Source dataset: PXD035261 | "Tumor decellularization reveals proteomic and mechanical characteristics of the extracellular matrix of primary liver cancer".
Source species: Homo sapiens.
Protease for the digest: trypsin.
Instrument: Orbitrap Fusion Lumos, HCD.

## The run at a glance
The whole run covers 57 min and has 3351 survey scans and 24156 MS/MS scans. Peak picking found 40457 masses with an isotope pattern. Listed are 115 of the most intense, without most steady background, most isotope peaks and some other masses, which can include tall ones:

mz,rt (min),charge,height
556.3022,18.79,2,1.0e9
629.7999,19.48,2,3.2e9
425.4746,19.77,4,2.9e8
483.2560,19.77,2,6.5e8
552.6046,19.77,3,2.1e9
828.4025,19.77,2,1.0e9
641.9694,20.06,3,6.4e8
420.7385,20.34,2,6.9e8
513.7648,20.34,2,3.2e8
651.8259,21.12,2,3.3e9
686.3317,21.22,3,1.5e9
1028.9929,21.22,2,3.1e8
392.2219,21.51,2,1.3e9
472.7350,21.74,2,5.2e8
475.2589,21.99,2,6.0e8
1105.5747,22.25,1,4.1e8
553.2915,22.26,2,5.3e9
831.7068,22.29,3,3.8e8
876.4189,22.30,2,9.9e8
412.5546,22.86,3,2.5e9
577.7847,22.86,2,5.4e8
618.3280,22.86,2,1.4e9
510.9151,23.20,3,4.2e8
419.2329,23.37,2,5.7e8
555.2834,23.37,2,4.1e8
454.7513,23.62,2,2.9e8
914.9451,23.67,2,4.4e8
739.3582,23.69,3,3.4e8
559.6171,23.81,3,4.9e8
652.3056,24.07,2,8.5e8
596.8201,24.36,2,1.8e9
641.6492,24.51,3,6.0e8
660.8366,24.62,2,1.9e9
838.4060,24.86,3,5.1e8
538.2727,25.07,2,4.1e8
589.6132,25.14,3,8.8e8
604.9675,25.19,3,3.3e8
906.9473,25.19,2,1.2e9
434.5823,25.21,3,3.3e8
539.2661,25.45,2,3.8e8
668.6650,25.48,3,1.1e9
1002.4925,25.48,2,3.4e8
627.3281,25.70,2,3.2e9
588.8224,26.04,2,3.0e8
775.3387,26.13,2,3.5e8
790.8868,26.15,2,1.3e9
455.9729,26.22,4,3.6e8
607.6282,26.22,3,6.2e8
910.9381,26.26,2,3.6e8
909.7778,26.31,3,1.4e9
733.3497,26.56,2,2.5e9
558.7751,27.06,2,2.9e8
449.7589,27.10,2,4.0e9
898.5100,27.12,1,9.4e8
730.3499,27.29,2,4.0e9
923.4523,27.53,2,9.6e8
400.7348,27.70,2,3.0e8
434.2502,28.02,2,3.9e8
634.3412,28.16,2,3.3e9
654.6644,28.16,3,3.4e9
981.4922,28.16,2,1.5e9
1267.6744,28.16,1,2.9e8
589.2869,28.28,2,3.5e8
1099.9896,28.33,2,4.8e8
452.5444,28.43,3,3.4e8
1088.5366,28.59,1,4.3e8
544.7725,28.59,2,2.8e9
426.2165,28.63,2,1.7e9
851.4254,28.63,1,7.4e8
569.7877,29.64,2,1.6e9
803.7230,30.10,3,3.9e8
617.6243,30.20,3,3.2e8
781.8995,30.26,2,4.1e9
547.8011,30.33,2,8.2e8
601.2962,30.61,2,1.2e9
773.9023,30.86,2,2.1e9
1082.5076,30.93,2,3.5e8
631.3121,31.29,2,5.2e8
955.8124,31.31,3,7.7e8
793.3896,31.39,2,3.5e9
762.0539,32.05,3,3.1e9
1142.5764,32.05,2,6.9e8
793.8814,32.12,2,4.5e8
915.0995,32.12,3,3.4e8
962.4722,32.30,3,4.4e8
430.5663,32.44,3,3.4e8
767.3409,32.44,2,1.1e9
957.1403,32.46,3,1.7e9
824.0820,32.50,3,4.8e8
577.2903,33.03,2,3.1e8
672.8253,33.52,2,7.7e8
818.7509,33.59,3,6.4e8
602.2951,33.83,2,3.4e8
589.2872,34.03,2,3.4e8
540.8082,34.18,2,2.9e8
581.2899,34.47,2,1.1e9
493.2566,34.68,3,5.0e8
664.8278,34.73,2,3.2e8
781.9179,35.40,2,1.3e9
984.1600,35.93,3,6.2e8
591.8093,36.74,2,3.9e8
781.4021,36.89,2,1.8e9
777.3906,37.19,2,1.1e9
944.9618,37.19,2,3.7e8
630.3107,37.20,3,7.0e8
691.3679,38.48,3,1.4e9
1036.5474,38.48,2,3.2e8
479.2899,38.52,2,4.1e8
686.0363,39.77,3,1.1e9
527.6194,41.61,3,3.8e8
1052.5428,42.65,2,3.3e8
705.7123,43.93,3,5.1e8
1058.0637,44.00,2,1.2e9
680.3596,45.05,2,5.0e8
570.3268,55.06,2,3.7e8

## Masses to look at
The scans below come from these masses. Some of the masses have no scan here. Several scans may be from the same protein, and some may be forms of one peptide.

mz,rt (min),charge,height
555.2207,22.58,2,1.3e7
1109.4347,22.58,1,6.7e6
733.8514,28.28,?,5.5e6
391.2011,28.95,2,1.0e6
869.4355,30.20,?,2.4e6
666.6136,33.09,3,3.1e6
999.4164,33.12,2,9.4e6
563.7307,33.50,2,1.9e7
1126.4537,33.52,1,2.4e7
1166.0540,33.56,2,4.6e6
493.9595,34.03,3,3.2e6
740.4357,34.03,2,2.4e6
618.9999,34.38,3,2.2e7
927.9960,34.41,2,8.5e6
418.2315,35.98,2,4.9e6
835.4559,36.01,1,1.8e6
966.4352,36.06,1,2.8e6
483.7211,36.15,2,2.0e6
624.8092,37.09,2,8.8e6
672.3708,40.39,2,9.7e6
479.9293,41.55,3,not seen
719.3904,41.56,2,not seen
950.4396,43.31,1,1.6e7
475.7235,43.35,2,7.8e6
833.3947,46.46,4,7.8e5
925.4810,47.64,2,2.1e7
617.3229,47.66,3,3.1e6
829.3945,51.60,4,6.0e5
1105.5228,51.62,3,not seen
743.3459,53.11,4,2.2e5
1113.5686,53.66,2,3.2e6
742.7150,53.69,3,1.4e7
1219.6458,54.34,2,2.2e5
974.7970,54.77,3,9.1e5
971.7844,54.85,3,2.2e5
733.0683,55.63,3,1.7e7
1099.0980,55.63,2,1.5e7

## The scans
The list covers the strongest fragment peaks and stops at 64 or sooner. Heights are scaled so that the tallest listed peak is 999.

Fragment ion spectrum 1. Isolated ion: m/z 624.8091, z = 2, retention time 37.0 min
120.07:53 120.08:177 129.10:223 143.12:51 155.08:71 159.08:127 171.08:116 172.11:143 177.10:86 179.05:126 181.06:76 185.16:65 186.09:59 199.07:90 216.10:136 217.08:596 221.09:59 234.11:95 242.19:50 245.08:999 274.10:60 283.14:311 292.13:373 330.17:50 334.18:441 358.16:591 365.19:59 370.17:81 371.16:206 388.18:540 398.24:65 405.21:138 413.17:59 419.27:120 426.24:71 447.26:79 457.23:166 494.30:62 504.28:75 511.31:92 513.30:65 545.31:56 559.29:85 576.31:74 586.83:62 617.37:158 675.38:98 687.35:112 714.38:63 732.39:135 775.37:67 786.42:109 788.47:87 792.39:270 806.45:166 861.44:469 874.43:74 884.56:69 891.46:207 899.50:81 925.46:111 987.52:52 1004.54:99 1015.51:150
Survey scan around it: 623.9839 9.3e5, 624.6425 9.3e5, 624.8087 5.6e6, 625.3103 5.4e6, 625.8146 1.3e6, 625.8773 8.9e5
Peaks accounted for: y2 = 234.11, y4 = 388.18, y7 = 792.39, y8 = 891.46, y9 = 1004.54, b2 = 245.08, b3 = 358.16, b4 = 457.23, b6 = 732.39, b7 = 861.44, b9 = 1015.51, y2-H2O = 216.10, y3-NH3 = 274.10, y4-H2O = 370.17, y4-NH3 = 371.16, y7-NH3 = 775.37, y8-NH3 = 874.43, y9-NH3 = 987.52, b6-H2O = 714.38, a2 = 217.08, a3 = 330.17, internal PG = 155.08, internal GQ = 186.09, internal PGQ = 283.14, internal KFE = 405.21, internal VKFE = 504.28, Imm-F = 120.08
Suggested sequence: DELVKFEPGQS [secure, 99%]

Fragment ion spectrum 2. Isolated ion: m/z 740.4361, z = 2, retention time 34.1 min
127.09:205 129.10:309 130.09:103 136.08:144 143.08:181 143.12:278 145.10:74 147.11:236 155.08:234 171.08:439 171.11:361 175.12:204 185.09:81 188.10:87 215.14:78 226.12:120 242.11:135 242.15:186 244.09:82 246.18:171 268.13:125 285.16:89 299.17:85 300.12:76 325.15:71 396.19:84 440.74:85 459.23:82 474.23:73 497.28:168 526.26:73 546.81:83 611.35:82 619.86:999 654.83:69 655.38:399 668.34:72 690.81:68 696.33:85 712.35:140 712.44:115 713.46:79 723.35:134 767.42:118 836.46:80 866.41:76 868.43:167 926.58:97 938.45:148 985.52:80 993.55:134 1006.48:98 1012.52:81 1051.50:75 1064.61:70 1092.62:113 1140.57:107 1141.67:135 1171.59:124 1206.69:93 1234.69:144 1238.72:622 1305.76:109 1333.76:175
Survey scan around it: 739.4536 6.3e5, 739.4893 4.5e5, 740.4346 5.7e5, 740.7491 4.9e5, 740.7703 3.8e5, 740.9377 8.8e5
Peaks accounted for: y1 = 147.11, y2 = 246.18, y7 = 713.46, y9 = 926.58, y11 = 1141.67, y12 = 1238.72, y12++ = 619.86, y13++ = 655.38, b2 = 171.11, b3 = 242.15, b8 = 767.42, b13 = 1234.69, b14 = 1333.76, y1-H2O = 129.10, y1-NH3 = 130.09, y12-NH3++ = 611.35, a2 = 143.12, a13 = 1206.69, a14 = 1305.76, internal PG-CO = 127.09, internal PG = 155.08, internal PS = 185.09
Suggested sequence: GLAPSQGRPGLSLVK [secure, 99%]

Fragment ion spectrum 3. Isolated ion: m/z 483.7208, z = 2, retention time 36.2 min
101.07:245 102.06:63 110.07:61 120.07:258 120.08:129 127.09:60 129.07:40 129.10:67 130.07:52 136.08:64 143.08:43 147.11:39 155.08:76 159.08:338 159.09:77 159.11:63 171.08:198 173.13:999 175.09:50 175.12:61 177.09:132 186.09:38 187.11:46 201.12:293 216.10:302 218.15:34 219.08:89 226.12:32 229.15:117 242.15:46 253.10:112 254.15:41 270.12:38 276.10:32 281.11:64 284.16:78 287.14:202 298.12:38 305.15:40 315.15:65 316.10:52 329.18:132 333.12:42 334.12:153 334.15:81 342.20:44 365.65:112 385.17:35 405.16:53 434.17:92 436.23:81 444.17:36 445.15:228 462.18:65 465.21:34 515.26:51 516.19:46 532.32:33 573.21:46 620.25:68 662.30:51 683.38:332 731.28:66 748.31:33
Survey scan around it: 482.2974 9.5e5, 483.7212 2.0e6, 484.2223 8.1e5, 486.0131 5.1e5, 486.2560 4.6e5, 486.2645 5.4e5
Peaks accounted for: y1 = 120.07, y2 = 177.09, y4 = 305.15, b2 = 201.12, b3 = 329.18, b4 = 515.26, b5 = 662.30, y1-H2O = 102.06, y2-H2O = 159.08, y3-H2O = 216.10, y4-H2O = 287.14, y5-H2O = 434.17, y6-H2O = 620.25, y7-H2O = 748.31, a2 = 173.13, internal AG = 129.07, internal AGG = 186.09, internal M[Oxidation]A = 219.08, internal LQ = 242.15, internal M[Oxidation]AG = 276.10, internal QW = 315.15, internal M[Oxidation]AGG = 333.12, internal WM[Oxidation] = 334.12, internal WM[Oxidation]A = 405.16, internal QWM[Oxidation] = 462.18, Imm-Q = 101.07, Imm-W = 159.09
Suggested sequence: SLQWM[Oxidation]AGGT [probable, 95%]

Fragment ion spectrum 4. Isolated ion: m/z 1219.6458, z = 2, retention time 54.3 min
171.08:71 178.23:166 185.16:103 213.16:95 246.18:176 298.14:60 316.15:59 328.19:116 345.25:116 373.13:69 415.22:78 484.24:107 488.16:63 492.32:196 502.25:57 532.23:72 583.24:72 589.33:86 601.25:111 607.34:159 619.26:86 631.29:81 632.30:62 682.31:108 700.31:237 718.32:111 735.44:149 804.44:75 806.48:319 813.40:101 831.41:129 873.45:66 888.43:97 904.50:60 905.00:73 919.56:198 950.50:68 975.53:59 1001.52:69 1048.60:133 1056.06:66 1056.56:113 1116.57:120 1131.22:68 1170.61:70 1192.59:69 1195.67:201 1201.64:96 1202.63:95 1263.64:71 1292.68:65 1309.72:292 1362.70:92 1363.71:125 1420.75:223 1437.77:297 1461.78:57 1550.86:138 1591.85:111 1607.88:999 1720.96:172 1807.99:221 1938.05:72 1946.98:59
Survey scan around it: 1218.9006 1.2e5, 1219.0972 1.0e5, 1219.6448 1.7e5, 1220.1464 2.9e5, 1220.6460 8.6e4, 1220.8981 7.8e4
Peaks accounted for: y2 = 246.18, y3 = 345.25, y4 = 492.32, y5 = 607.34, y6 = 735.44, y7 = 806.48, y8 = 919.56, y9 = 1048.60, y10 = 1195.67, y11 = 1309.72, y12 = 1437.77, y13 = 1550.86, y14 = 1607.88, y14++ = 804.44, y15 = 1720.96, y16 = 1807.99, y16++ = 904.50, y19++ = 1056.06, b2 = 213.16, b3 = 328.19, b4 = 415.22, b5 = 502.25, b6 = 631.29, b7 = 718.32, b8 = 831.41, b9 = 888.43, b10 = 1001.52, b18 = 1946.98, y5-H2O = 589.33, y11-NH3 = 1292.68, y12-NH3 = 1420.75, b5-H2O = 484.24, b7-H2O = 700.31, b8-H2O = 813.40, a2 = 185.16, internal LDS-H2O = 298.14, internal LDS = 316.15, y16++ M+1 = 905.00, y19++ M+1 = 1056.56
Suggested sequence: VLDSSESIGLQNFEIAKDFVVK [secure, 99%]

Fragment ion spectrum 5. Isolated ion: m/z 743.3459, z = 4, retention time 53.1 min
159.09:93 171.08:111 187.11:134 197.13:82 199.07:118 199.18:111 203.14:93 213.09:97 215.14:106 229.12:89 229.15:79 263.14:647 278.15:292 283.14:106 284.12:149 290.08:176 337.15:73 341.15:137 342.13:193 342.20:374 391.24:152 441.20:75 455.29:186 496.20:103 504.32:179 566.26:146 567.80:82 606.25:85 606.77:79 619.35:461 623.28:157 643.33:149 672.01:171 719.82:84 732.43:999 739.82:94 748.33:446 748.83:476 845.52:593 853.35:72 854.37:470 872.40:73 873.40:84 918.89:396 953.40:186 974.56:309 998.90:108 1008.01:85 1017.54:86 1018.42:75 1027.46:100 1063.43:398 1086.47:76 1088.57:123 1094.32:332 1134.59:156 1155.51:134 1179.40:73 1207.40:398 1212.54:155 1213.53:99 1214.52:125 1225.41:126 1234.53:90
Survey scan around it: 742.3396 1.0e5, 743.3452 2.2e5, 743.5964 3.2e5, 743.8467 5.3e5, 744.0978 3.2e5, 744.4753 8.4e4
Peaks accounted for: y2 = 278.15, y3 = 391.24, y4 = 504.32, y5 = 619.35, y6 = 732.43, y7 = 845.52, y8 = 974.56, y9 = 1134.59, y9++ = 567.80, b3 = 284.12, b4 = 341.15, b6 = 566.26, b7 = 623.28, b11 = 1027.46, b12 = 1155.51, b13 = 1212.54, b13++ = 606.77, b15++ = 719.82, b16++ = 748.33, b18++ = 854.37, b19++ = 918.89, b20++ = 998.90, b21++ = 1063.43, b7-NH3 = 606.25, b16-NH3++ = 739.82, internal P[Oxidation]G = 171.08, internal PD = 213.09, internal LD = 229.12, internal GPQ = 283.14, internal EC[Carbamidomethyl] = 290.08, internal PDE = 342.13, internal ILD = 342.20, internal ILDI = 455.29, internal P[Oxidation]P[Oxidation]GPD = 496.20, b16++ M+1 = 748.83
Suggested sequence: GPEGPQGPP[Oxidation]GHQGP[Oxidation]P[Oxidation]GPDEC[Carbamidomethyl]EILDIIMK [uncertain, 60%]; else GPEGPQGPP[Oxidation]GHQGPP[Oxidation]GP[Oxidation]DEC[Carbamidomethyl]EILDIIMK [outside chance, 5%]; else anything else [outside chance, 35%]
The peaks do not settle the modification site.

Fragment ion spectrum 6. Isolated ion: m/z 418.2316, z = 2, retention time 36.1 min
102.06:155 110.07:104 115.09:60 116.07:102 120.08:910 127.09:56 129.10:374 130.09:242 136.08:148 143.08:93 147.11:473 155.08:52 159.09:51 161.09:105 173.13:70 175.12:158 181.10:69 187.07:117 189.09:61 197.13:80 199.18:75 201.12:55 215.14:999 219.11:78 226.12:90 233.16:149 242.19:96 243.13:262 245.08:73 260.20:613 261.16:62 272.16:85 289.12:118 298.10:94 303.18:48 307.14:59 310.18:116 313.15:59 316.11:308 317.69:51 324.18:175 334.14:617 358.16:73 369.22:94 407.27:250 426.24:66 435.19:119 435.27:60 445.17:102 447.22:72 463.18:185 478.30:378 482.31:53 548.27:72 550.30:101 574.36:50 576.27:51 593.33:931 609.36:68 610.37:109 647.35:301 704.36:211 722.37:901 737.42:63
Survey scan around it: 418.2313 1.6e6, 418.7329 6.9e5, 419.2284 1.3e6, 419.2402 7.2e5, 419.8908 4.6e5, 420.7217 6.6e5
Peaks accounted for: y1 = 147.11, y2 = 260.20, y3 = 407.27, y4 = 478.30, y5 = 593.33, y6 = 722.37, b2 = 243.13, b3 = 358.16, b5 = 576.27, y1-H2O = 129.10, y1-NH3 = 130.09, y2-H2O = 242.19, y6-H2O = 704.36, a2 = 215.14, a5 = 548.27, internal DA = 187.07, internal AF = 219.11, internal FL-CO = 233.16, internal ED = 245.08, internal FL = 261.16, internal EDA-H2O = 298.10, internal EDA = 316.11, internal DAF = 334.14, internal DAFL = 447.22, internal EDAF = 463.18, Imm-E = 102.06, Imm-F = 120.08
Suggested sequence: LEDAFLK [secure, 99%]

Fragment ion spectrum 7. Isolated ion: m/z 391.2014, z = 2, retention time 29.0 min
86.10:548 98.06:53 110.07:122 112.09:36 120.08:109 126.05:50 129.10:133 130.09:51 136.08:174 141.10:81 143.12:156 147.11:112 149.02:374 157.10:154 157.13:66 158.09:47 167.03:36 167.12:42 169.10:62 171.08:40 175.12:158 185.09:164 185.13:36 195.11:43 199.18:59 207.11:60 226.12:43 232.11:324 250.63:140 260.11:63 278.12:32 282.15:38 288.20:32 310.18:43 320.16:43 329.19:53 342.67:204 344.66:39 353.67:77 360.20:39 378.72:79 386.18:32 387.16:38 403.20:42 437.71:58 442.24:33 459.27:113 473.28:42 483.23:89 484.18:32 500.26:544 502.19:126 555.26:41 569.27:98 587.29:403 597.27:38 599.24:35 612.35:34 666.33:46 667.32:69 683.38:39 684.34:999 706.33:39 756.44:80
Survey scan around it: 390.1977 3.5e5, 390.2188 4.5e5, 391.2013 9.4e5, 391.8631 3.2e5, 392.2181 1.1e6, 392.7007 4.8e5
Peaks accounted for: y1 = 175.12, y3 = 403.20, y4 = 500.26, y4++ = 250.63, y5 = 587.29, y6 = 684.34, y6++ = 342.67, b2 = 195.11, b3 = 282.15, y1-NH3 = 158.09, y3-NH3 = 386.18, y4-NH3 = 483.23, y6-H2O = 666.33, y6-NH3 = 667.32, a2 = 167.12, internal PS-CO = 157.10, internal PS = 185.09, Imm-R-NH3 = 112.09
Suggested sequence: PPSPNNR [secure, 99%]

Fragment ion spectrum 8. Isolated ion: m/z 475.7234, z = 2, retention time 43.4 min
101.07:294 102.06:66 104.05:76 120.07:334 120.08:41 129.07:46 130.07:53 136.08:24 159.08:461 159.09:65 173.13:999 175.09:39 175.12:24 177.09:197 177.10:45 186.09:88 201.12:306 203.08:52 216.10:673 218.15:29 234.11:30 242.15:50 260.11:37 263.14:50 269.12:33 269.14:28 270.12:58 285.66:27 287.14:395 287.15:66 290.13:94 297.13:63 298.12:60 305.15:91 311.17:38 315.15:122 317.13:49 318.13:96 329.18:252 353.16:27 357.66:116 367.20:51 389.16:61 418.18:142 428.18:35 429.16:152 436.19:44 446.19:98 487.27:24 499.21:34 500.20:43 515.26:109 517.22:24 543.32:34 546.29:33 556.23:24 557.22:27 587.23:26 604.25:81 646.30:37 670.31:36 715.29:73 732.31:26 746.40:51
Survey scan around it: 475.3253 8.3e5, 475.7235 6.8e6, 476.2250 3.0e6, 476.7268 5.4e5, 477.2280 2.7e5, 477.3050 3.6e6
Compared with scan 3, the neutral mass is about 15.99 Da lighter. The peaks in common include scan 3's b2, b3, b4, y1, y2 and y4. Moved by the same mass: that scan's b5 to 646.30.
Peaks accounted for: y1 = 120.07, y2 = 177.09, y3 = 234.11, y4 = 305.15, y5 = 436.19, b2 = 201.12, b3 = 329.18, b4 = 515.26, b5 = 646.30, y1-H2O = 102.06, y2-H2O = 159.08, y3-H2O = 216.10, y4-H2O = 287.14, y5-H2O = 418.18, y6-H2O = 604.25, y7-H2O = 732.31, b3-H2O = 311.17, a2 = 173.13, a4 = 487.27, internal AG = 129.07, internal MA-CO = 175.09, internal AGG = 186.09, internal MA = 203.08, internal LQ = 242.15, internal MAG = 260.11, internal QW-CO = 287.15, internal WM-CO = 290.13, internal QW = 315.15, internal MAGG = 317.13, internal WM = 318.13, internal WMA = 389.16, internal QWM = 446.19, internal QWMA = 517.22, Imm-Q = 101.07, Imm-M = 104.05, Imm-W = 159.09
Suggested sequence: SLQWMAGGT [secure, 99%]

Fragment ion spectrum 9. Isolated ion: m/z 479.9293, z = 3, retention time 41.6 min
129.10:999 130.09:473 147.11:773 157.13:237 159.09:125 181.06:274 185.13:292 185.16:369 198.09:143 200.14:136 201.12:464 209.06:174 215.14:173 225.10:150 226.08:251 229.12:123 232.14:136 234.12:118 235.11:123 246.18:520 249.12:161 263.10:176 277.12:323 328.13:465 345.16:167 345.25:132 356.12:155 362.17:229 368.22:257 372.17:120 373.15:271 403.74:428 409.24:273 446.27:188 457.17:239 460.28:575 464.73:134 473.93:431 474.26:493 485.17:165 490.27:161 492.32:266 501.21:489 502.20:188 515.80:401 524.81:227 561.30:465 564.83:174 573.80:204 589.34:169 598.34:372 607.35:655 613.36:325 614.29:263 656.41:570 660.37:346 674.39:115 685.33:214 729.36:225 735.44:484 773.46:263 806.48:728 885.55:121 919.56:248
Against scan 4, this peptide measures about 1000.51 Da lighter. Recurring here: scan 4's y2, y3, y4, y5, y6, y7 and y8.
Peaks accounted for: y1 = 147.11, y2 = 246.18, y3 = 345.25, y4 = 492.32, y5 = 607.35, y6 = 735.44, y6++ = 368.22, y7 = 806.48, y7++ = 403.74, y8 = 919.56, y8++ = 460.28, y9++ = 524.81, y10++ = 598.34, y1-H2O = 129.10, y1-NH3 = 130.09, y5-H2O = 589.34, y9-H2O++ = 515.80, b2-H2O = 225.10, b2-NH3 = 226.08, b3-H2O = 372.17, b3-NH3 = 373.15, b4-H2O = 501.21, b4-NH3 = 502.20, b5-H2O = 614.29, b6-H2O = 685.33, b8-H2O++ = 464.73, p-H2O+++ = 473.93, internal IA-CO = 157.13, internal IA = 185.13, internal AK = 200.14, internal DF-CO = 235.11, internal FE-CO = 249.12, internal DF = 263.10, internal FE = 277.12, internal DFV = 362.17, internal KDFV = 490.27, p-H2O+++ M+1 = 474.26
Suggested sequence: QNFEIAKDFVVK [secure, 99%]

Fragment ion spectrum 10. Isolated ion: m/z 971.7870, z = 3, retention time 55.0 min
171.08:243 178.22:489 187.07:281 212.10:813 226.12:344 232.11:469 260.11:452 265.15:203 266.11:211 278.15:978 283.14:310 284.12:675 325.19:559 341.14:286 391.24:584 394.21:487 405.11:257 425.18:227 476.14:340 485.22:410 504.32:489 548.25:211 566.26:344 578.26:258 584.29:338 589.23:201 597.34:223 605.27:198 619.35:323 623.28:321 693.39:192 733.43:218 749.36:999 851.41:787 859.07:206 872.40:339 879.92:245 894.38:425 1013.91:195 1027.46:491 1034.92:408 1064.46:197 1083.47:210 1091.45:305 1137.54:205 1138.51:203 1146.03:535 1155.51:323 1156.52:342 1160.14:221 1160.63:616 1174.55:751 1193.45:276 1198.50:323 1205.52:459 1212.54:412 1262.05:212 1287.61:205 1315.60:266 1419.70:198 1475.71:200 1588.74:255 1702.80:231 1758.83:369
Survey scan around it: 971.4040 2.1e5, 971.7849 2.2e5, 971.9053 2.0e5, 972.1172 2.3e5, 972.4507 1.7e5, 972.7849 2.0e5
Peaks accounted for: no assignments
Suggested sequence: unassigned

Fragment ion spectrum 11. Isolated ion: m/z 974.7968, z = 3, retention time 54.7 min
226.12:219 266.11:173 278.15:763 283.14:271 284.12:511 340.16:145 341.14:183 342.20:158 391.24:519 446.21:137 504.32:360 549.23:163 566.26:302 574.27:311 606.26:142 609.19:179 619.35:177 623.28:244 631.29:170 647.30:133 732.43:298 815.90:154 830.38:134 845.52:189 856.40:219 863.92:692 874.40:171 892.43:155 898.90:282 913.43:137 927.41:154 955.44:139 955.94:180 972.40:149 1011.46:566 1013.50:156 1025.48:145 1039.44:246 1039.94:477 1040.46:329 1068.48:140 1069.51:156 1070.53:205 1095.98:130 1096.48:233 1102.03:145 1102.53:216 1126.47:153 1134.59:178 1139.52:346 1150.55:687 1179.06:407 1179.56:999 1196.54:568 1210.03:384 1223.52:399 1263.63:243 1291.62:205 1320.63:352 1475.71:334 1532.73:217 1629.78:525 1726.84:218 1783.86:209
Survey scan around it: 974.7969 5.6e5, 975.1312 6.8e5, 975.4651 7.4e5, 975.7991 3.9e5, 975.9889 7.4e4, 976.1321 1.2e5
Peaks accounted for: y2 = 278.15, y3 = 391.24, y4 = 504.32, y5 = 619.35, y6 = 732.43, y7 = 845.52, y9 = 1134.59, y10 = 1263.63, y12 = 1475.71, y13 = 1532.73, y14 = 1629.78, y15 = 1726.84, y15++ = 863.92, y16 = 1783.86, y16++ = 892.43, y20++ = 1102.03, y21++ = 1150.55, y22++ = 1179.06, y24++ = 1291.62, b3 = 284.12, b4 = 341.14, b6 = 566.26, b7 = 623.28, b10 = 874.40, b11 = 1011.46, b12 = 1139.52, b13 = 1196.54, b14++ = 647.30, b18++ = 830.38, b21++ = 1039.44, b22++ = 1095.98, b24++ = 1210.03, b3-H2O = 266.11, b6-NH3 = 549.23, b7-NH3 = 606.26, internal PQ = 226.12, internal GPQ = 283.14, internal GPQG = 340.16, internal ILD = 342.20, internal PPGHQG = 574.27, b21++ M+1 = 1039.94, b22++ M+1 = 1096.48, y20++ M+1 = 1102.53, y22++ M+1 = 1179.56
Suggested sequence: GPEGPQGPPGHQGPPGPDEC[Carbamidomethyl]EILDIIMK [secure, 98%]

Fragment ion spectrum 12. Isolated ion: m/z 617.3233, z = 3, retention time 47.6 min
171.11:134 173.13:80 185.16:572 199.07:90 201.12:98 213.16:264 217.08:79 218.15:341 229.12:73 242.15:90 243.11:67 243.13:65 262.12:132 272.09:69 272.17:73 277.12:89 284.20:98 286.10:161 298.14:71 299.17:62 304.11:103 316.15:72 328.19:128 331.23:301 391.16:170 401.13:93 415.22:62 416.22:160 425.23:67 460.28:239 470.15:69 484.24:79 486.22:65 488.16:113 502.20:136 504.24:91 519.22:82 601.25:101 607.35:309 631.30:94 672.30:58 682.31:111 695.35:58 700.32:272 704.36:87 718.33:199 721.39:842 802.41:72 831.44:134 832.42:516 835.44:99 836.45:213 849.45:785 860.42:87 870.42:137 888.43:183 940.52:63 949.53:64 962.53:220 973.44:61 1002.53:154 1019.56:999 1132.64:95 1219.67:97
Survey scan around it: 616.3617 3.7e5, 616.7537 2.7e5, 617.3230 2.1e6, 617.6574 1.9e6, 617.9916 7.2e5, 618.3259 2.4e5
Against scan 4, this peptide measures about 588.33 Da lighter. Recurring here: scan 4's b2, b3, b4, b6, b7 and b9. Moved by the same mass: that scan's y7 to 218.15 (y2 here), y8 to 331.23 (y3 here), y9 to 460.28 (y4 here), y10 to 607.35 (y5 here), y11 to 721.39 (y6 here).
Peaks accounted for: y2 = 218.15, y3 = 331.23, y4 = 460.28, y5 = 607.35, y6 = 721.39, y7 = 849.45, y7++ = 425.23, y8 = 962.53, y9 = 1019.56, y10 = 1132.64, y11 = 1219.67, b2 = 213.16, b3 = 328.19, b4 = 415.22, b6 = 631.30, b7 = 718.33, b9 = 888.43, y2-NH3 = 201.12, y6-NH3 = 704.36, y7-H2O = 831.44, y7-NH3 = 832.42, y7-H2O++ = 416.22, y9-NH3 = 1002.53, b5-H2O = 484.24, b7-H2O = 700.32, b9-H2O = 870.42, a2 = 185.16, internal IG = 171.11, internal SE-H2O = 199.07, internal SE = 217.08, internal LD = 229.12, internal LQ = 242.15, internal QN = 243.11, internal EI = 243.13, internal NF = 262.12, internal FE = 277.12, internal IGL = 284.20, internal SSE-H2O = 286.10, internal LDS-H2O = 298.14, internal GLQ = 299.17, internal SSE = 304.11, internal LDS = 316.15, internal NFE = 391.16, internal NFEI = 504.24, internal QNFE = 519.22
Suggested sequence: VLDSSESIGLQNFEIAK [secure, 99%]

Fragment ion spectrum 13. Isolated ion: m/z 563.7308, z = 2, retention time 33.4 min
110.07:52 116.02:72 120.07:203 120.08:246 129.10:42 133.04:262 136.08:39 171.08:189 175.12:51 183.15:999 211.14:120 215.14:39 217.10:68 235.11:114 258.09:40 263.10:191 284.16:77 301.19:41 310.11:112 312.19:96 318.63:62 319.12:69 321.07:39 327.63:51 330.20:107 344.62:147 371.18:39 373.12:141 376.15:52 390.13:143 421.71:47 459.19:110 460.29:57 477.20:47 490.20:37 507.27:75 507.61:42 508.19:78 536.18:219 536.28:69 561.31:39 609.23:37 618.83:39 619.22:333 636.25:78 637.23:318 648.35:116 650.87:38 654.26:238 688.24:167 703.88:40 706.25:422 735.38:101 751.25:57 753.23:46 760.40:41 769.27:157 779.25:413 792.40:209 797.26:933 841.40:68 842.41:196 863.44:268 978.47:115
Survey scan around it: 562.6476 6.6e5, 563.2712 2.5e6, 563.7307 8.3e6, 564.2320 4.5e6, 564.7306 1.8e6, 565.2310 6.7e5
Peaks accounted for: y1 = 120.07, y3 = 330.20, b2 = 258.09, b3 = 373.12, b4 = 536.18, b5 = 637.23, b6 = 797.26, y2-H2O = 215.14, y3-H2O = 312.19, b5-H2O = 619.22, b6-H2O = 779.25, a1 = 133.04, a4 = 508.19, a5 = 609.23, a6 = 769.27, internal C[Carbamidomethyl]PI = 371.18, internal PDY = 376.15, internal PDYT = 477.20, Imm-Y = 136.08
Suggested sequence: C[Carbamidomethyl]PDYTC[Carbamidomethyl]PIT [secure, 99%]

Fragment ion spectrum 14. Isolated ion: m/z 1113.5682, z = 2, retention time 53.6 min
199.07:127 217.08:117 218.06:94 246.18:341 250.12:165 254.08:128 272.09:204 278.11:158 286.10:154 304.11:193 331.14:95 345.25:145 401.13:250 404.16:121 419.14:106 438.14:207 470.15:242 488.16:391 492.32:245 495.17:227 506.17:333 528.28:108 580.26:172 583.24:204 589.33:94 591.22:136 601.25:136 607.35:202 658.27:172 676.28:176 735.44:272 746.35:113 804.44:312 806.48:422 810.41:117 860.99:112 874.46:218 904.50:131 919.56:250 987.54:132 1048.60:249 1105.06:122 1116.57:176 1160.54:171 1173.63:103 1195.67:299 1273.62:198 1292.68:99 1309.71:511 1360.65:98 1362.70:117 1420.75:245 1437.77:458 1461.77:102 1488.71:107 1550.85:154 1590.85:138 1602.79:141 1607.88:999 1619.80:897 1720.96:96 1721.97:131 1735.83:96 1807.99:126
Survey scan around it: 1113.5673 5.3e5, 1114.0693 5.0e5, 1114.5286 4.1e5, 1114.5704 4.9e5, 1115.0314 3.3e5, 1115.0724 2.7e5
Relative to scan 4, this peptide measures about 212.16 Da lighter. The peaks in common include that scan's y11, y12, y13, y14, y14++, y15, y16 and y16++. Moved by the same mass: scan 4's b6 to 419.14 (b4 here), b7 to 506.17 (b5 here), b9 to 676.28 (b7 here).
Peaks accounted for: y2 = 246.18, y3 = 345.25, y4 = 492.32, y5 = 607.35, y6 = 735.44, y7 = 806.48, y8 = 919.56, y9 = 1048.60, y10 = 1195.67, y11 = 1309.71, y12 = 1437.77, y13 = 1550.85, y14 = 1607.88, y14++ = 804.44, y15 = 1720.96, y15++ = 860.99, y16 = 1807.99, y16++ = 904.50, b4 = 419.14, b5 = 506.17, b7 = 676.28, b15 = 1619.80, b15++ = 810.41, y5-H2O = 589.33, y11-NH3 = 1292.68, y12-NH3 = 1420.75, y14-NH3 = 1590.85, b3-H2O = 272.09, b4-H2O = 401.13, b5-H2O = 488.16, b6-H2O = 601.25, b7-H2O = 658.27, p-NH3++ = 1105.06, internal SE-H2O = 199.07, internal SE = 217.08, internal SSE-H2O = 286.10, internal SSE = 304.11, y15 M+1 = 1721.97
Suggested sequence: DSSESIGLQNFEIAKDFVVK [secure, 99%]

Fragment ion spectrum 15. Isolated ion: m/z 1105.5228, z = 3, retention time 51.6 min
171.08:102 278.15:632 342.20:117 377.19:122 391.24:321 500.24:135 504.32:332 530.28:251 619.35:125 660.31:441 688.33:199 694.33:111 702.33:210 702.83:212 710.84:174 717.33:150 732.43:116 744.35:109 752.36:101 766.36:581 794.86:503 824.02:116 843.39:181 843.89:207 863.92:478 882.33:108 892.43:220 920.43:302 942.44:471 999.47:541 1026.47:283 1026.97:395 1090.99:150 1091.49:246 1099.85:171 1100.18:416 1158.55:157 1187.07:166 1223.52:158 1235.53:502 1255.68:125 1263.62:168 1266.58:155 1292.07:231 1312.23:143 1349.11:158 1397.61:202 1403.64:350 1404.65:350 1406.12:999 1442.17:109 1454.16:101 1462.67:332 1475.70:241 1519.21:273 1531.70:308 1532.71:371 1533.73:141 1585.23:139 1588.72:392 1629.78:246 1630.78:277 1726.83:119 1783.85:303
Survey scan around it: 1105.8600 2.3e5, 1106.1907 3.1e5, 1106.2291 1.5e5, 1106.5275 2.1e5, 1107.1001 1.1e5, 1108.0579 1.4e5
Relative to scan 11, the neutral mass is about 392.18 Da heavier. The peaks in common include that scan's y6, y10, y12, y14, y15, y15++, y16 and y16++. Moved by the same mass, divided by the ion's charge: that scan's b10 to 1266.58 (b13 here), b11 to 1403.64 (b14 here), b12 to 1531.70 (b15 here), b13 to 1588.72 (b16 here), b14++ to 843.39 (b17++ here).
Peaks accounted for: y2 = 278.15, y3 = 391.24, y4 = 504.32, y5 = 619.35, y6 = 732.43, y10 = 1263.62, y12 = 1475.70, y14 = 1629.78, y15 = 1726.83, y15++ = 863.92, y16 = 1783.85, y16++ = 892.43, y21++ = 1158.55, y22++ = 1187.07, b3 = 377.19, b6 = 660.31, b7 = 717.33, b9 = 942.44, b10 = 999.47, b10++ = 500.24, b13 = 1266.58, b14 = 1403.64, b14++ = 702.33, b15 = 1531.70, b15++ = 766.36, b16 = 1588.72, b16++ = 794.86, b17++ = 843.39, b19++ = 920.43, b21++ = 1026.47, b22++ = 1090.99, b24++ = 1235.53, b25++ = 1292.07, b27++ = 1406.12, b28++ = 1462.67, b29++ = 1519.21, b27-NH3++ = 1397.61, b28-NH3++ = 1454.16, p-NH3+++ = 1099.85, internal P[Oxidation]G = 171.08, internal ILD = 342.20, b14++ M+1 = 702.83, b17++ M+1 = 843.89, b21++ M+1 = 1026.97, b22++ M+1 = 1091.49, p-NH3+++ M+1 = 1100.18, b14 M+1 = 1404.65, b15 M+1 = 1532.71, y14 M+1 = 1630.78
Suggested sequence: GYRGPEGPQGPP[Oxidation]GHQGPPGPDEC[Carbamidomethyl]EILDIIMK [favoured, 70%]; else anything else [outside chance, 30%]

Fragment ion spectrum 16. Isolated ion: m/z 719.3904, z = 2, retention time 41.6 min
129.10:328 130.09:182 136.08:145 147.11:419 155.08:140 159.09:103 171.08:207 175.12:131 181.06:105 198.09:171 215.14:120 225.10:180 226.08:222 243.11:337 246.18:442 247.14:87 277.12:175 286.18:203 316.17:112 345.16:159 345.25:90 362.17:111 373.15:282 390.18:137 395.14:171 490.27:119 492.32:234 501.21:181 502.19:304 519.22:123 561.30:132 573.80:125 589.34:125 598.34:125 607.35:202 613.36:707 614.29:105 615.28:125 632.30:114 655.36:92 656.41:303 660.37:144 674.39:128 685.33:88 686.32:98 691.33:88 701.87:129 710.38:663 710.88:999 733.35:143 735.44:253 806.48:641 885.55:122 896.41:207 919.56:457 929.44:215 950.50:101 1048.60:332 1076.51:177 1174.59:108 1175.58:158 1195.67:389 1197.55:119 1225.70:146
Same neutral mass as scan 9, in a different charge state and at about the same time. The peaks in common include scan 9's y2, y3, y4, y5, y6, y7, y8 and y10++.
Peaks accounted for: y1 = 147.11, y2 = 246.18, y3 = 345.25, y4 = 492.32, y5 = 607.35, y6 = 735.44, y7 = 806.48, y8 = 919.56, y9 = 1048.60, y10 = 1195.67, y10++ = 598.34, y11++ = 655.36, b2 = 243.11, b3 = 390.18, b4 = 519.22, b5 = 632.30, y1-H2O = 129.10, y1-NH3 = 130.09, y5-H2O = 589.34, b2-H2O = 225.10, b2-NH3 = 226.08, b3-NH3 = 373.15, b4-H2O = 501.21, b4-NH3 = 502.19, b5-H2O = 614.29, b5-NH3 = 615.28, b6-H2O = 685.33, b6-NH3 = 686.32, b8-NH3 = 929.44, b9-NH3 = 1076.51, b10-H2O = 1174.59, b10-NH3 = 1175.58, p-H2O++ = 710.38, p-NH3++ = 710.88, internal FV = 247.14, internal FE = 277.12, internal DFV = 362.17, internal KDFV = 490.27
Suggested sequence: QNFEIAKDFVVK [secure, 99%]

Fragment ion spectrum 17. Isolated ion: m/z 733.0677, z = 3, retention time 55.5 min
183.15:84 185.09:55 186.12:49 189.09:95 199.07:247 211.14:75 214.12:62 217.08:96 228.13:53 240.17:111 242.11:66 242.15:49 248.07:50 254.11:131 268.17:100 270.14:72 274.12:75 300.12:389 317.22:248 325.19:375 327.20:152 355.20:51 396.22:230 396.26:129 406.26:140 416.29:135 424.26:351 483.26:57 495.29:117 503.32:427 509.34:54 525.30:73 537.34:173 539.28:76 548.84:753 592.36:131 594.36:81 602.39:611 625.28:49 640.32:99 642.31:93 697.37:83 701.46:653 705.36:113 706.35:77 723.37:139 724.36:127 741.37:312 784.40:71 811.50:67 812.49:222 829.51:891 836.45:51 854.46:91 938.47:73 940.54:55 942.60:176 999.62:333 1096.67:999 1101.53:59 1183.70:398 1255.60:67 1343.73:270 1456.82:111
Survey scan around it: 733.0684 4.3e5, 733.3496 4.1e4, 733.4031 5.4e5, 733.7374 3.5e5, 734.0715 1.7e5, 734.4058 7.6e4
Peaks accounted for: y3 = 317.22, y4 = 416.29, y5 = 503.32, y6 = 602.39, y7 = 701.46, y8 = 829.51, y9 = 942.60, y10 = 999.62, y11 = 1096.67, y11++ = 548.84, y12 = 1183.70, y12++ = 592.36, y13 = 1343.73, y14 = 1456.82, y18++ = 940.54, b2 = 217.08, b6 = 642.31, b7 = 741.37, b8 = 854.46, b10 = 1101.53, b12 = 1255.60, y8-H2O = 811.50, y8-NH3 = 812.49, y8-H2O++ = 406.26, b2-H2O = 199.07, b3-H2O = 300.12, b6-NH3 = 625.28, b7-H2O = 723.37, b7-NH3 = 724.36, b8-H2O = 836.45, a2 = 189.09, internal PL-CO = 183.15, internal SP = 185.09, internal NV-CO = 186.12, internal PL = 211.14, internal NV = 214.12, internal LN = 228.13, internal SPG = 242.11, internal IQ = 242.15, internal C[Carbamidomethyl]S = 248.07, internal PGI = 268.17, internal LC[Carbamidomethyl] = 274.12, internal PLN = 325.19, internal LNV = 327.20, internal SPGI = 355.20, internal PGIQ = 396.22, internal PLNV = 424.26, internal PGIQV = 495.29, internal PLNVL = 537.34, internal PGIQVV = 594.36, internal PLNVLC[Carbamidomethyl] = 697.37
Suggested sequence: DTTPLNVLC[Carbamidomethyl]SPGIQVVSVGIK [secure, 99%]

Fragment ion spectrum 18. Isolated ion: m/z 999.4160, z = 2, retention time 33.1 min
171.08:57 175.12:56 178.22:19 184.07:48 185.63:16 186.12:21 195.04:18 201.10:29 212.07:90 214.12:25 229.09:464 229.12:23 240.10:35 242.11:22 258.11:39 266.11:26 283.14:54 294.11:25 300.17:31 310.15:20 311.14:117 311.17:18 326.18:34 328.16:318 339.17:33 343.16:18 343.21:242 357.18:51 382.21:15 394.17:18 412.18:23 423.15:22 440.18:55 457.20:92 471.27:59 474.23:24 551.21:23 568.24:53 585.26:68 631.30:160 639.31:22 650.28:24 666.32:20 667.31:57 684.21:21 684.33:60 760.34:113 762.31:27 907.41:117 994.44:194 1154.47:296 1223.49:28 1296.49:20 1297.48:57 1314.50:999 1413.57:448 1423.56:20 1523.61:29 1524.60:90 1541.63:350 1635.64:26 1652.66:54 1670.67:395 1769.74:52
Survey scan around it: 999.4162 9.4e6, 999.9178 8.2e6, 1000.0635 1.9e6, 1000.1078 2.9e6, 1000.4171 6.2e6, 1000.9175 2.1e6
Peaks accounted for: y1 = 175.12, y3 = 343.21, y4 = 471.27, y5 = 631.30, y6 = 760.34, y7 = 907.41, y8 = 994.44, y9 = 1154.47, y10 = 1314.50, y11 = 1413.57, y12 = 1541.63, y13 = 1670.67, y14 = 1769.74, b2 = 229.09, b3 = 328.16, b4 = 457.20, b5 = 585.26, b6 = 684.33, y3-NH3 = 326.18, y10-H2O = 1296.49, y10-NH3 = 1297.48, y12-H2O = 1523.61, y12-NH3 = 1524.60, y12-H2O++ = 762.31, y13-H2O = 1652.66, b2-NH3 = 212.07, b3-H2O = 310.15, b3-NH3 = 311.14, b4-NH3 = 440.18, b5-NH3 = 568.24, b6-H2O = 666.32, b6-NH3 = 667.31, a2 = 201.10, a3 = 300.17, internal NV-CO = 186.12, internal NV = 214.12, internal VE = 229.12, internal EQ-H2O = 240.10, internal EQ = 258.11, internal VEQ-H2O = 339.17, internal NVE = 343.16, internal VEQ = 357.18
Suggested sequence: NNVEQVC[Carbamidomethyl]C[Carbamidomethyl]SFEC[Carbamidomethyl]QPAR [secure, 99%]

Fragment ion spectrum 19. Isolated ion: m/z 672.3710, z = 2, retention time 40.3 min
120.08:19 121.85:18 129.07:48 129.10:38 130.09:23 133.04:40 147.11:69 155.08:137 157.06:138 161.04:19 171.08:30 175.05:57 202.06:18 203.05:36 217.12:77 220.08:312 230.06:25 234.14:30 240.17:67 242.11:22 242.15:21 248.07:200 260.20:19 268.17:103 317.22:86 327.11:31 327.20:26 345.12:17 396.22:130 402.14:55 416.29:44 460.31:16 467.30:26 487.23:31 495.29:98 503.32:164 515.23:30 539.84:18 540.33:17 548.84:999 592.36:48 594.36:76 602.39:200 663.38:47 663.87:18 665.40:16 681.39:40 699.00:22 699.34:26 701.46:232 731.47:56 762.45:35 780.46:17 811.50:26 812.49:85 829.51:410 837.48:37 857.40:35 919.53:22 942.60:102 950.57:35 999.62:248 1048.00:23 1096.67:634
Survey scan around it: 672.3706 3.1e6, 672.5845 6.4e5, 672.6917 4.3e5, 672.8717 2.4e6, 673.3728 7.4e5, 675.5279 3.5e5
Against scan 17, this peptide measures about 853.45 Da lighter. The peaks in common include scan 17's y6, y7, y8, y9, y10, y11, y11++ and y12++. Shifted by that mass: scan 17's b10 to 248.07 (b2 here), b12 to 402.14 (b4 here).
Peaks accounted for: y1 = 147.11, y2 = 260.20, y3 = 317.22, y4 = 416.29, y5 = 503.32, y6 = 602.39, y7 = 701.46, y8 = 829.51, y9 = 942.60, y10 = 999.62, y11 = 1096.67, y11++ = 548.84, y12++ = 592.36, b2 = 248.07, b3 = 345.12, b4 = 402.14, b5 = 515.23, y1-H2O = 129.10, y1-NH3 = 130.09, y8-H2O = 811.50, y8-NH3 = 812.49, y11-H2O++ = 539.84, y11-NH3++ = 540.33, b2-H2O = 230.06, b3-H2O = 327.11, a1 = 133.04, a2 = 220.08, a5 = 487.23, internal PG = 155.08, internal SPG = 242.11, internal IQ = 242.15, internal PGI = 268.17, internal QVV = 327.20, internal PGIQ = 396.22, internal PGIQV = 495.29, internal PGIQVV = 594.36
Suggested sequence: C[Carbamidomethyl]SPGIQVVSVGIK [secure, 99%]

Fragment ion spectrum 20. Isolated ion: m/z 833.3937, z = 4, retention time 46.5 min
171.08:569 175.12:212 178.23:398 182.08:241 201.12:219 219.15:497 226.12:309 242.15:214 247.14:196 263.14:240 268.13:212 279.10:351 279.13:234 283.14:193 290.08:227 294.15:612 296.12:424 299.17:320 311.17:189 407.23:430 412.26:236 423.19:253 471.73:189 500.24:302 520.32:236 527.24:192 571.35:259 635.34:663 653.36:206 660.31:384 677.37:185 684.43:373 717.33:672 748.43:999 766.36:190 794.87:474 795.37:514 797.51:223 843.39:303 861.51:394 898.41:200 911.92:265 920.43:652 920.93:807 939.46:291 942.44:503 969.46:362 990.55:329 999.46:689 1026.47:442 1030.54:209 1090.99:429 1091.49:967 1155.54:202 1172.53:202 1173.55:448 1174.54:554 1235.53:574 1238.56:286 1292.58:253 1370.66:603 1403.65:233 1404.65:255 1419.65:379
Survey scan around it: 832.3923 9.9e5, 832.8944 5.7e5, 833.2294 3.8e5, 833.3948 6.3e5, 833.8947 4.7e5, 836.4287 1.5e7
Peaks accounted for: y2 = 294.15, y3 = 407.23, y4 = 520.32, y5 = 635.34, y6 = 748.43, y7 = 861.51, y8 = 990.55, b6 = 660.31, b7 = 717.33, b9 = 942.44, b9++ = 471.73, b10 = 999.46, b10++ = 500.24, b14 = 1403.65, b15++ = 766.36, b16++ = 794.87, b17++ = 843.39, b19++ = 920.43, b21++ = 1026.47, b22++ = 1090.99, b24++ = 1235.53, y5-CH4SO = 571.35, y6-CH4SO = 684.43, y7-CH4SO = 797.51, b19-NH3++ = 911.92, internal P[Oxidation]G = 171.08, internal PQ = 226.12, internal GPP[Oxidation] = 268.13, internal GPQ = 283.14, internal EC[Carbamidomethyl] = 290.08, b16++ M+1 = 795.37, b19++ M+1 = 920.93, b22++ M+1 = 1091.49, b14 M+1 = 1404.65
Suggested sequence: GYRGPEGPQGPP[Oxidation]GHQGPPGPDEC[Carbamidomethyl]EILDIIM[Oxidation]K [favoured, 70%]; else anything else [outside chance, 30%]

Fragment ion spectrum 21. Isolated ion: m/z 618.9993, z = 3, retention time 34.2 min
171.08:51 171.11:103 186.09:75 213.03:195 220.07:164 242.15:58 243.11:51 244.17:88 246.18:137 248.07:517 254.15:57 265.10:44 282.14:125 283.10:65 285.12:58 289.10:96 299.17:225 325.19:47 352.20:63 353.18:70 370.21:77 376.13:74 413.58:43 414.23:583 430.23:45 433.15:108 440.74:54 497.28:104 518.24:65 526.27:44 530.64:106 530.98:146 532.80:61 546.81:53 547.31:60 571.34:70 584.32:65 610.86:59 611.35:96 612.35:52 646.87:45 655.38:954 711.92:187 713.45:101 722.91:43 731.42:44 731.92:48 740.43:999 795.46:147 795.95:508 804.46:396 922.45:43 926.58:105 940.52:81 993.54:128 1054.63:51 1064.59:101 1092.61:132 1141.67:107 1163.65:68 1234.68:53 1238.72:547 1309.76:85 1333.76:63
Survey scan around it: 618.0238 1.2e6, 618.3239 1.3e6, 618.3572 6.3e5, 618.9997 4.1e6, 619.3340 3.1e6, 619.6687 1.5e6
Compared with scan 2, the neutral mass is about 375.12 Da heavier. Recurring here: scan 2's y2, y7, y9, y11, y12 and y13++.
Peaks accounted for: y2 = 246.18, y7 = 713.45, y9 = 926.58, y10 = 1054.63, y11 = 1141.67, y11++ = 571.34, y12 = 1238.72, y13 = 1309.76, y13++ = 655.38, y14++ = 711.92, y15++ = 740.43, y16++ = 804.46, b2 = 248.07, b3 = 376.13, b4 = 433.15, y12-H2O++ = 610.86, y12-NH3++ = 611.35, y13-NH3++ = 646.87, y15-NH3++ = 731.92, y16-H2O++ = 795.46, y16-NH3++ = 795.95, a2 = 220.07, internal GL = 171.11, internal QG = 186.09, internal GLA = 242.15, internal C[Carbamidomethyl]Q = 289.10, internal QGL = 299.17, internal QGLA = 370.21, internal PSQGR = 526.27
Suggested sequence: SC[Carbamidomethyl]QGLAPSQGRPGLSLVK [secure, 99%]

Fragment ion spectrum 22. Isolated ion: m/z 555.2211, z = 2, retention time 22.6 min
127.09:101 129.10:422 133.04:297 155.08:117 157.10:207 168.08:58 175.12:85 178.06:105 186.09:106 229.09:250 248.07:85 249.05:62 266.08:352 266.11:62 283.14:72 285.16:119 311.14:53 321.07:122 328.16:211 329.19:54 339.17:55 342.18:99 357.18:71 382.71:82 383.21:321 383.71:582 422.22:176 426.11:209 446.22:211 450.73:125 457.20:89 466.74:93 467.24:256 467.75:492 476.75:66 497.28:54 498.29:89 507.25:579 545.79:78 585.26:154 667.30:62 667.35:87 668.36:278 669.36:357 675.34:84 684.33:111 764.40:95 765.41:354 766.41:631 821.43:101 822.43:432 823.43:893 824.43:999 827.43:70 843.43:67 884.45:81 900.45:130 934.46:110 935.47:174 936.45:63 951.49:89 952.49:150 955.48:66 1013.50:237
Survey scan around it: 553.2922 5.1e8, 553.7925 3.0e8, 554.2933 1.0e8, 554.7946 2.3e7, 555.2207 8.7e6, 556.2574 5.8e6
Against scan 18, this peptide measures about 888.39 Da lighter. Recurring here: that scan's b2, b3, b4, b5 and b6. Shifted by that mass: that scan's y9 to 266.08 (y2 here), y10 to 426.11 (y3 here).
Peaks accounted for: y2 = 266.08, y3 = 426.11, b2 = 229.09, b3 = 328.16, b4 = 457.20, b5 = 585.26, b6 = 684.33, y2-H2O = 248.07, b3-NH3 = 311.14, b6-NH3 = 667.30, Imm-C(cam) = 133.04
Suggested sequence: NNVEQVC[Carbamidomethyl]C[Carbamidomethyl]S [probable, 90%]

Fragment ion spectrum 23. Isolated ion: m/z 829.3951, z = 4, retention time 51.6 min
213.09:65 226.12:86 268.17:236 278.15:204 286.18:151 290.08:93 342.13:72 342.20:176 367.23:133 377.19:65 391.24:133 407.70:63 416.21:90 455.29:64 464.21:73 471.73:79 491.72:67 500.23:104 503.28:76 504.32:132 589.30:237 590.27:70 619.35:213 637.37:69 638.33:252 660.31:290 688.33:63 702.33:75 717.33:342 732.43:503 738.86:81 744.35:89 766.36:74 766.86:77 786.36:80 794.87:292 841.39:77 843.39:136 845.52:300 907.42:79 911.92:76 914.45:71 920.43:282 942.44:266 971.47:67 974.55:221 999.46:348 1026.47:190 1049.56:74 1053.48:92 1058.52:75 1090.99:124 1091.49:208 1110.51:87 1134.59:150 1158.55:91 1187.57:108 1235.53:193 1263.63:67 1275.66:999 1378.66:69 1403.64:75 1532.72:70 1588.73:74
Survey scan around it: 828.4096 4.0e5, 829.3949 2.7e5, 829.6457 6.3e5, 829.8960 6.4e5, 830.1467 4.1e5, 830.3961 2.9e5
Compared with scan 11, the neutral mass is about 392.18 Da heavier. Recurring here: that scan's y3, y4, y5, y6, y7, y9, y10 and y13. Moved by the same mass, divided by the ion's charge: that scan's b11 to 1403.64 (b14 here), b13 to 1588.73 (b16 here), b14++ to 843.39 (b17++ here), b18++ to 1026.47 (b21++ here), b21++ to 1235.53 (b24++ here).
Peaks accounted for: y2 = 278.15, y3 = 391.24, y4 = 504.32, y5 = 619.35, y6 = 732.43, y7 = 845.52, y8 = 974.55, y9 = 1134.59, y10 = 1263.63, y11 = 1378.66, y13 = 1532.72, y21++ = 1158.55, b3 = 377.19, b6 = 660.31, b7 = 717.33, b8++ = 407.70, b9 = 942.44, b9++ = 471.73, b10 = 999.46, b10++ = 500.23, b14 = 1403.64, b14++ = 702.33, b15++ = 766.36, b16 = 1588.73, b16++ = 794.87, b17++ = 843.39, b19++ = 920.43, b21++ = 1026.47, b22++ = 1090.99, b24++ = 1235.53, b4-H2O = 416.21, b10-NH3++ = 491.72, b16-NH3++ = 786.36, b19-NH3++ = 911.92, a9 = 914.45, a10 = 971.47, internal PD = 213.09, internal PQ = 226.12, internal EC[Carbamidomethyl] = 290.08, internal PDE = 342.13, internal ILD = 342.20, internal ILDI = 455.29, internal PPGPD = 464.21, internal PP[Oxidation]GHQG = 590.27, b15++ M+1 = 766.86, b22++ M+1 = 1091.49
Suggested sequence: GYRGPEGPQGPP[Oxidation]GHQGPPGPDEC[Carbamidomethyl]EILDIIMK [favoured, 70%]; else anything else [outside chance, 30%]

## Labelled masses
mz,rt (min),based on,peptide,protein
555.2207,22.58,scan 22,NNVEQVC[Carbamidomethyl]C[Carbamidomethyl]S,COL6A1
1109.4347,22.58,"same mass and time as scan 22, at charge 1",NNVEQVC[Carbamidomethyl]C[Carbamidomethyl]S,COL6A1
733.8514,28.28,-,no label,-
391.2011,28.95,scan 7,PPSPNNR,COL6A1
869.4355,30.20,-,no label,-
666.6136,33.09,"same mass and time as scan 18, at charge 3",NNVEQVC[Carbamidomethyl]C[Carbamidomethyl]SFEC[Carbamidomethyl]QPAR,COL6A1
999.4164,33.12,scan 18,NNVEQVC[Carbamidomethyl]C[Carbamidomethyl]SFEC[Carbamidomethyl]QPAR,COL6A1
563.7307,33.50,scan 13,C[Carbamidomethyl]PDYTC[Carbamidomethyl]PIT,COL6A1
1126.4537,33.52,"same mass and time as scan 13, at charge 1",C[Carbamidomethyl]PDYTC[Carbamidomethyl]PIT,COL6A1
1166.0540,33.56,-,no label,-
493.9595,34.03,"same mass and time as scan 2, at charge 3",GLAPSQGRPGLSLVK,COL6A1
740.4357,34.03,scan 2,GLAPSQGRPGLSLVK,COL6A1
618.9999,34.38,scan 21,SC[Carbamidomethyl]QGLAPSQGRPGLSLVK,COL6A1
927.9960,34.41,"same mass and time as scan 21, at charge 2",SC[Carbamidomethyl]QGLAPSQGRPGLSLVK,COL6A1
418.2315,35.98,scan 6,LEDAFLK,COL6A1
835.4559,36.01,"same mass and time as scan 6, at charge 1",LEDAFLK,COL6A1
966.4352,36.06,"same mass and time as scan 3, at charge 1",SLQWM[Oxidation]AGGT,COL6A1
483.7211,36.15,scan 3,SLQWM[Oxidation]AGGT,COL6A1
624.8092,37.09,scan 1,DELVKFEPGQS,COL6A1
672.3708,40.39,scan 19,C[Carbamidomethyl]SPGIQVVSVGIK,COL6A1
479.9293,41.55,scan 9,QNFEIAKDFVVK,COL6A1
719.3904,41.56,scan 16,QNFEIAKDFVVK,COL6A1
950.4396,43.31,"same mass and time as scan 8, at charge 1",SLQWMAGGT,COL6A1
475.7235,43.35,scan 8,SLQWMAGGT,COL6A1
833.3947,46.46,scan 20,GYRGPEGPQGPP[Oxidation]GHQGPPGPDEC[Carbamidomethyl]EILDIIM[Oxidation]K (uncertain),"COL6A1, if the peptide is right"
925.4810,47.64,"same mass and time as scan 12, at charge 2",VLDSSESIGLQNFEIAK,COL6A1
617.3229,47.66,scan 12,VLDSSESIGLQNFEIAK,COL6A1
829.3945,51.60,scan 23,GYRGPEGPQGPP[Oxidation]GHQGPPGPDEC[Carbamidomethyl]EILDIIMK (uncertain),"COL6A1, if the peptide is right"
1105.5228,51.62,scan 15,GYRGPEGPQGPP[Oxidation]GHQGPPGPDEC[Carbamidomethyl]EILDIIMK (uncertain),"COL6A1, if the peptide is right"
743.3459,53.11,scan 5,GPEGPQGPP[Oxidation]GHQGP[Oxidation]P[Oxidation]GPDEC[Carbamidomethyl]EILDIIMK (uncertain),"COL6A1, if the peptide is right"
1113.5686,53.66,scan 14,DSSESIGLQNFEIAKDFVVK,COL6A1
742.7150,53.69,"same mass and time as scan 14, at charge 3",DSSESIGLQNFEIAKDFVVK,COL6A1
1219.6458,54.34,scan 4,VLDSSESIGLQNFEIAKDFVVK,COL6A1
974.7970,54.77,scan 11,GPEGPQGPPGHQGPPGPDEC[Carbamidomethyl]EILDIIMK,COL6A1
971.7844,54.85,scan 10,no label,-
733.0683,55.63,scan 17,DTTPLNVLC[Carbamidomethyl]SPGIQVVSVGIK,COL6A1
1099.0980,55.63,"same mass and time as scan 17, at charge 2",DTTPLNVLC[Carbamidomethyl]SPGIQVVSVGIK,COL6A1

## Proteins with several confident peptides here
- Scans 1, 2, 3, 4, 6, 7, 8, 9, 11, 12, 13, 14, 16, 17, 18, 19, 21 and 22: 16 peptides of Collagen alpha-1(VI) chain (COL6A1, P12109). These scans cover residues 241-256, 575-602, 619-640, 648-658, 693-701, 716-722, 737-757, 773-790, 797-803 and 815-823 of its 1028 residues. Scans 5, 15, 20 and 23 may belong here too.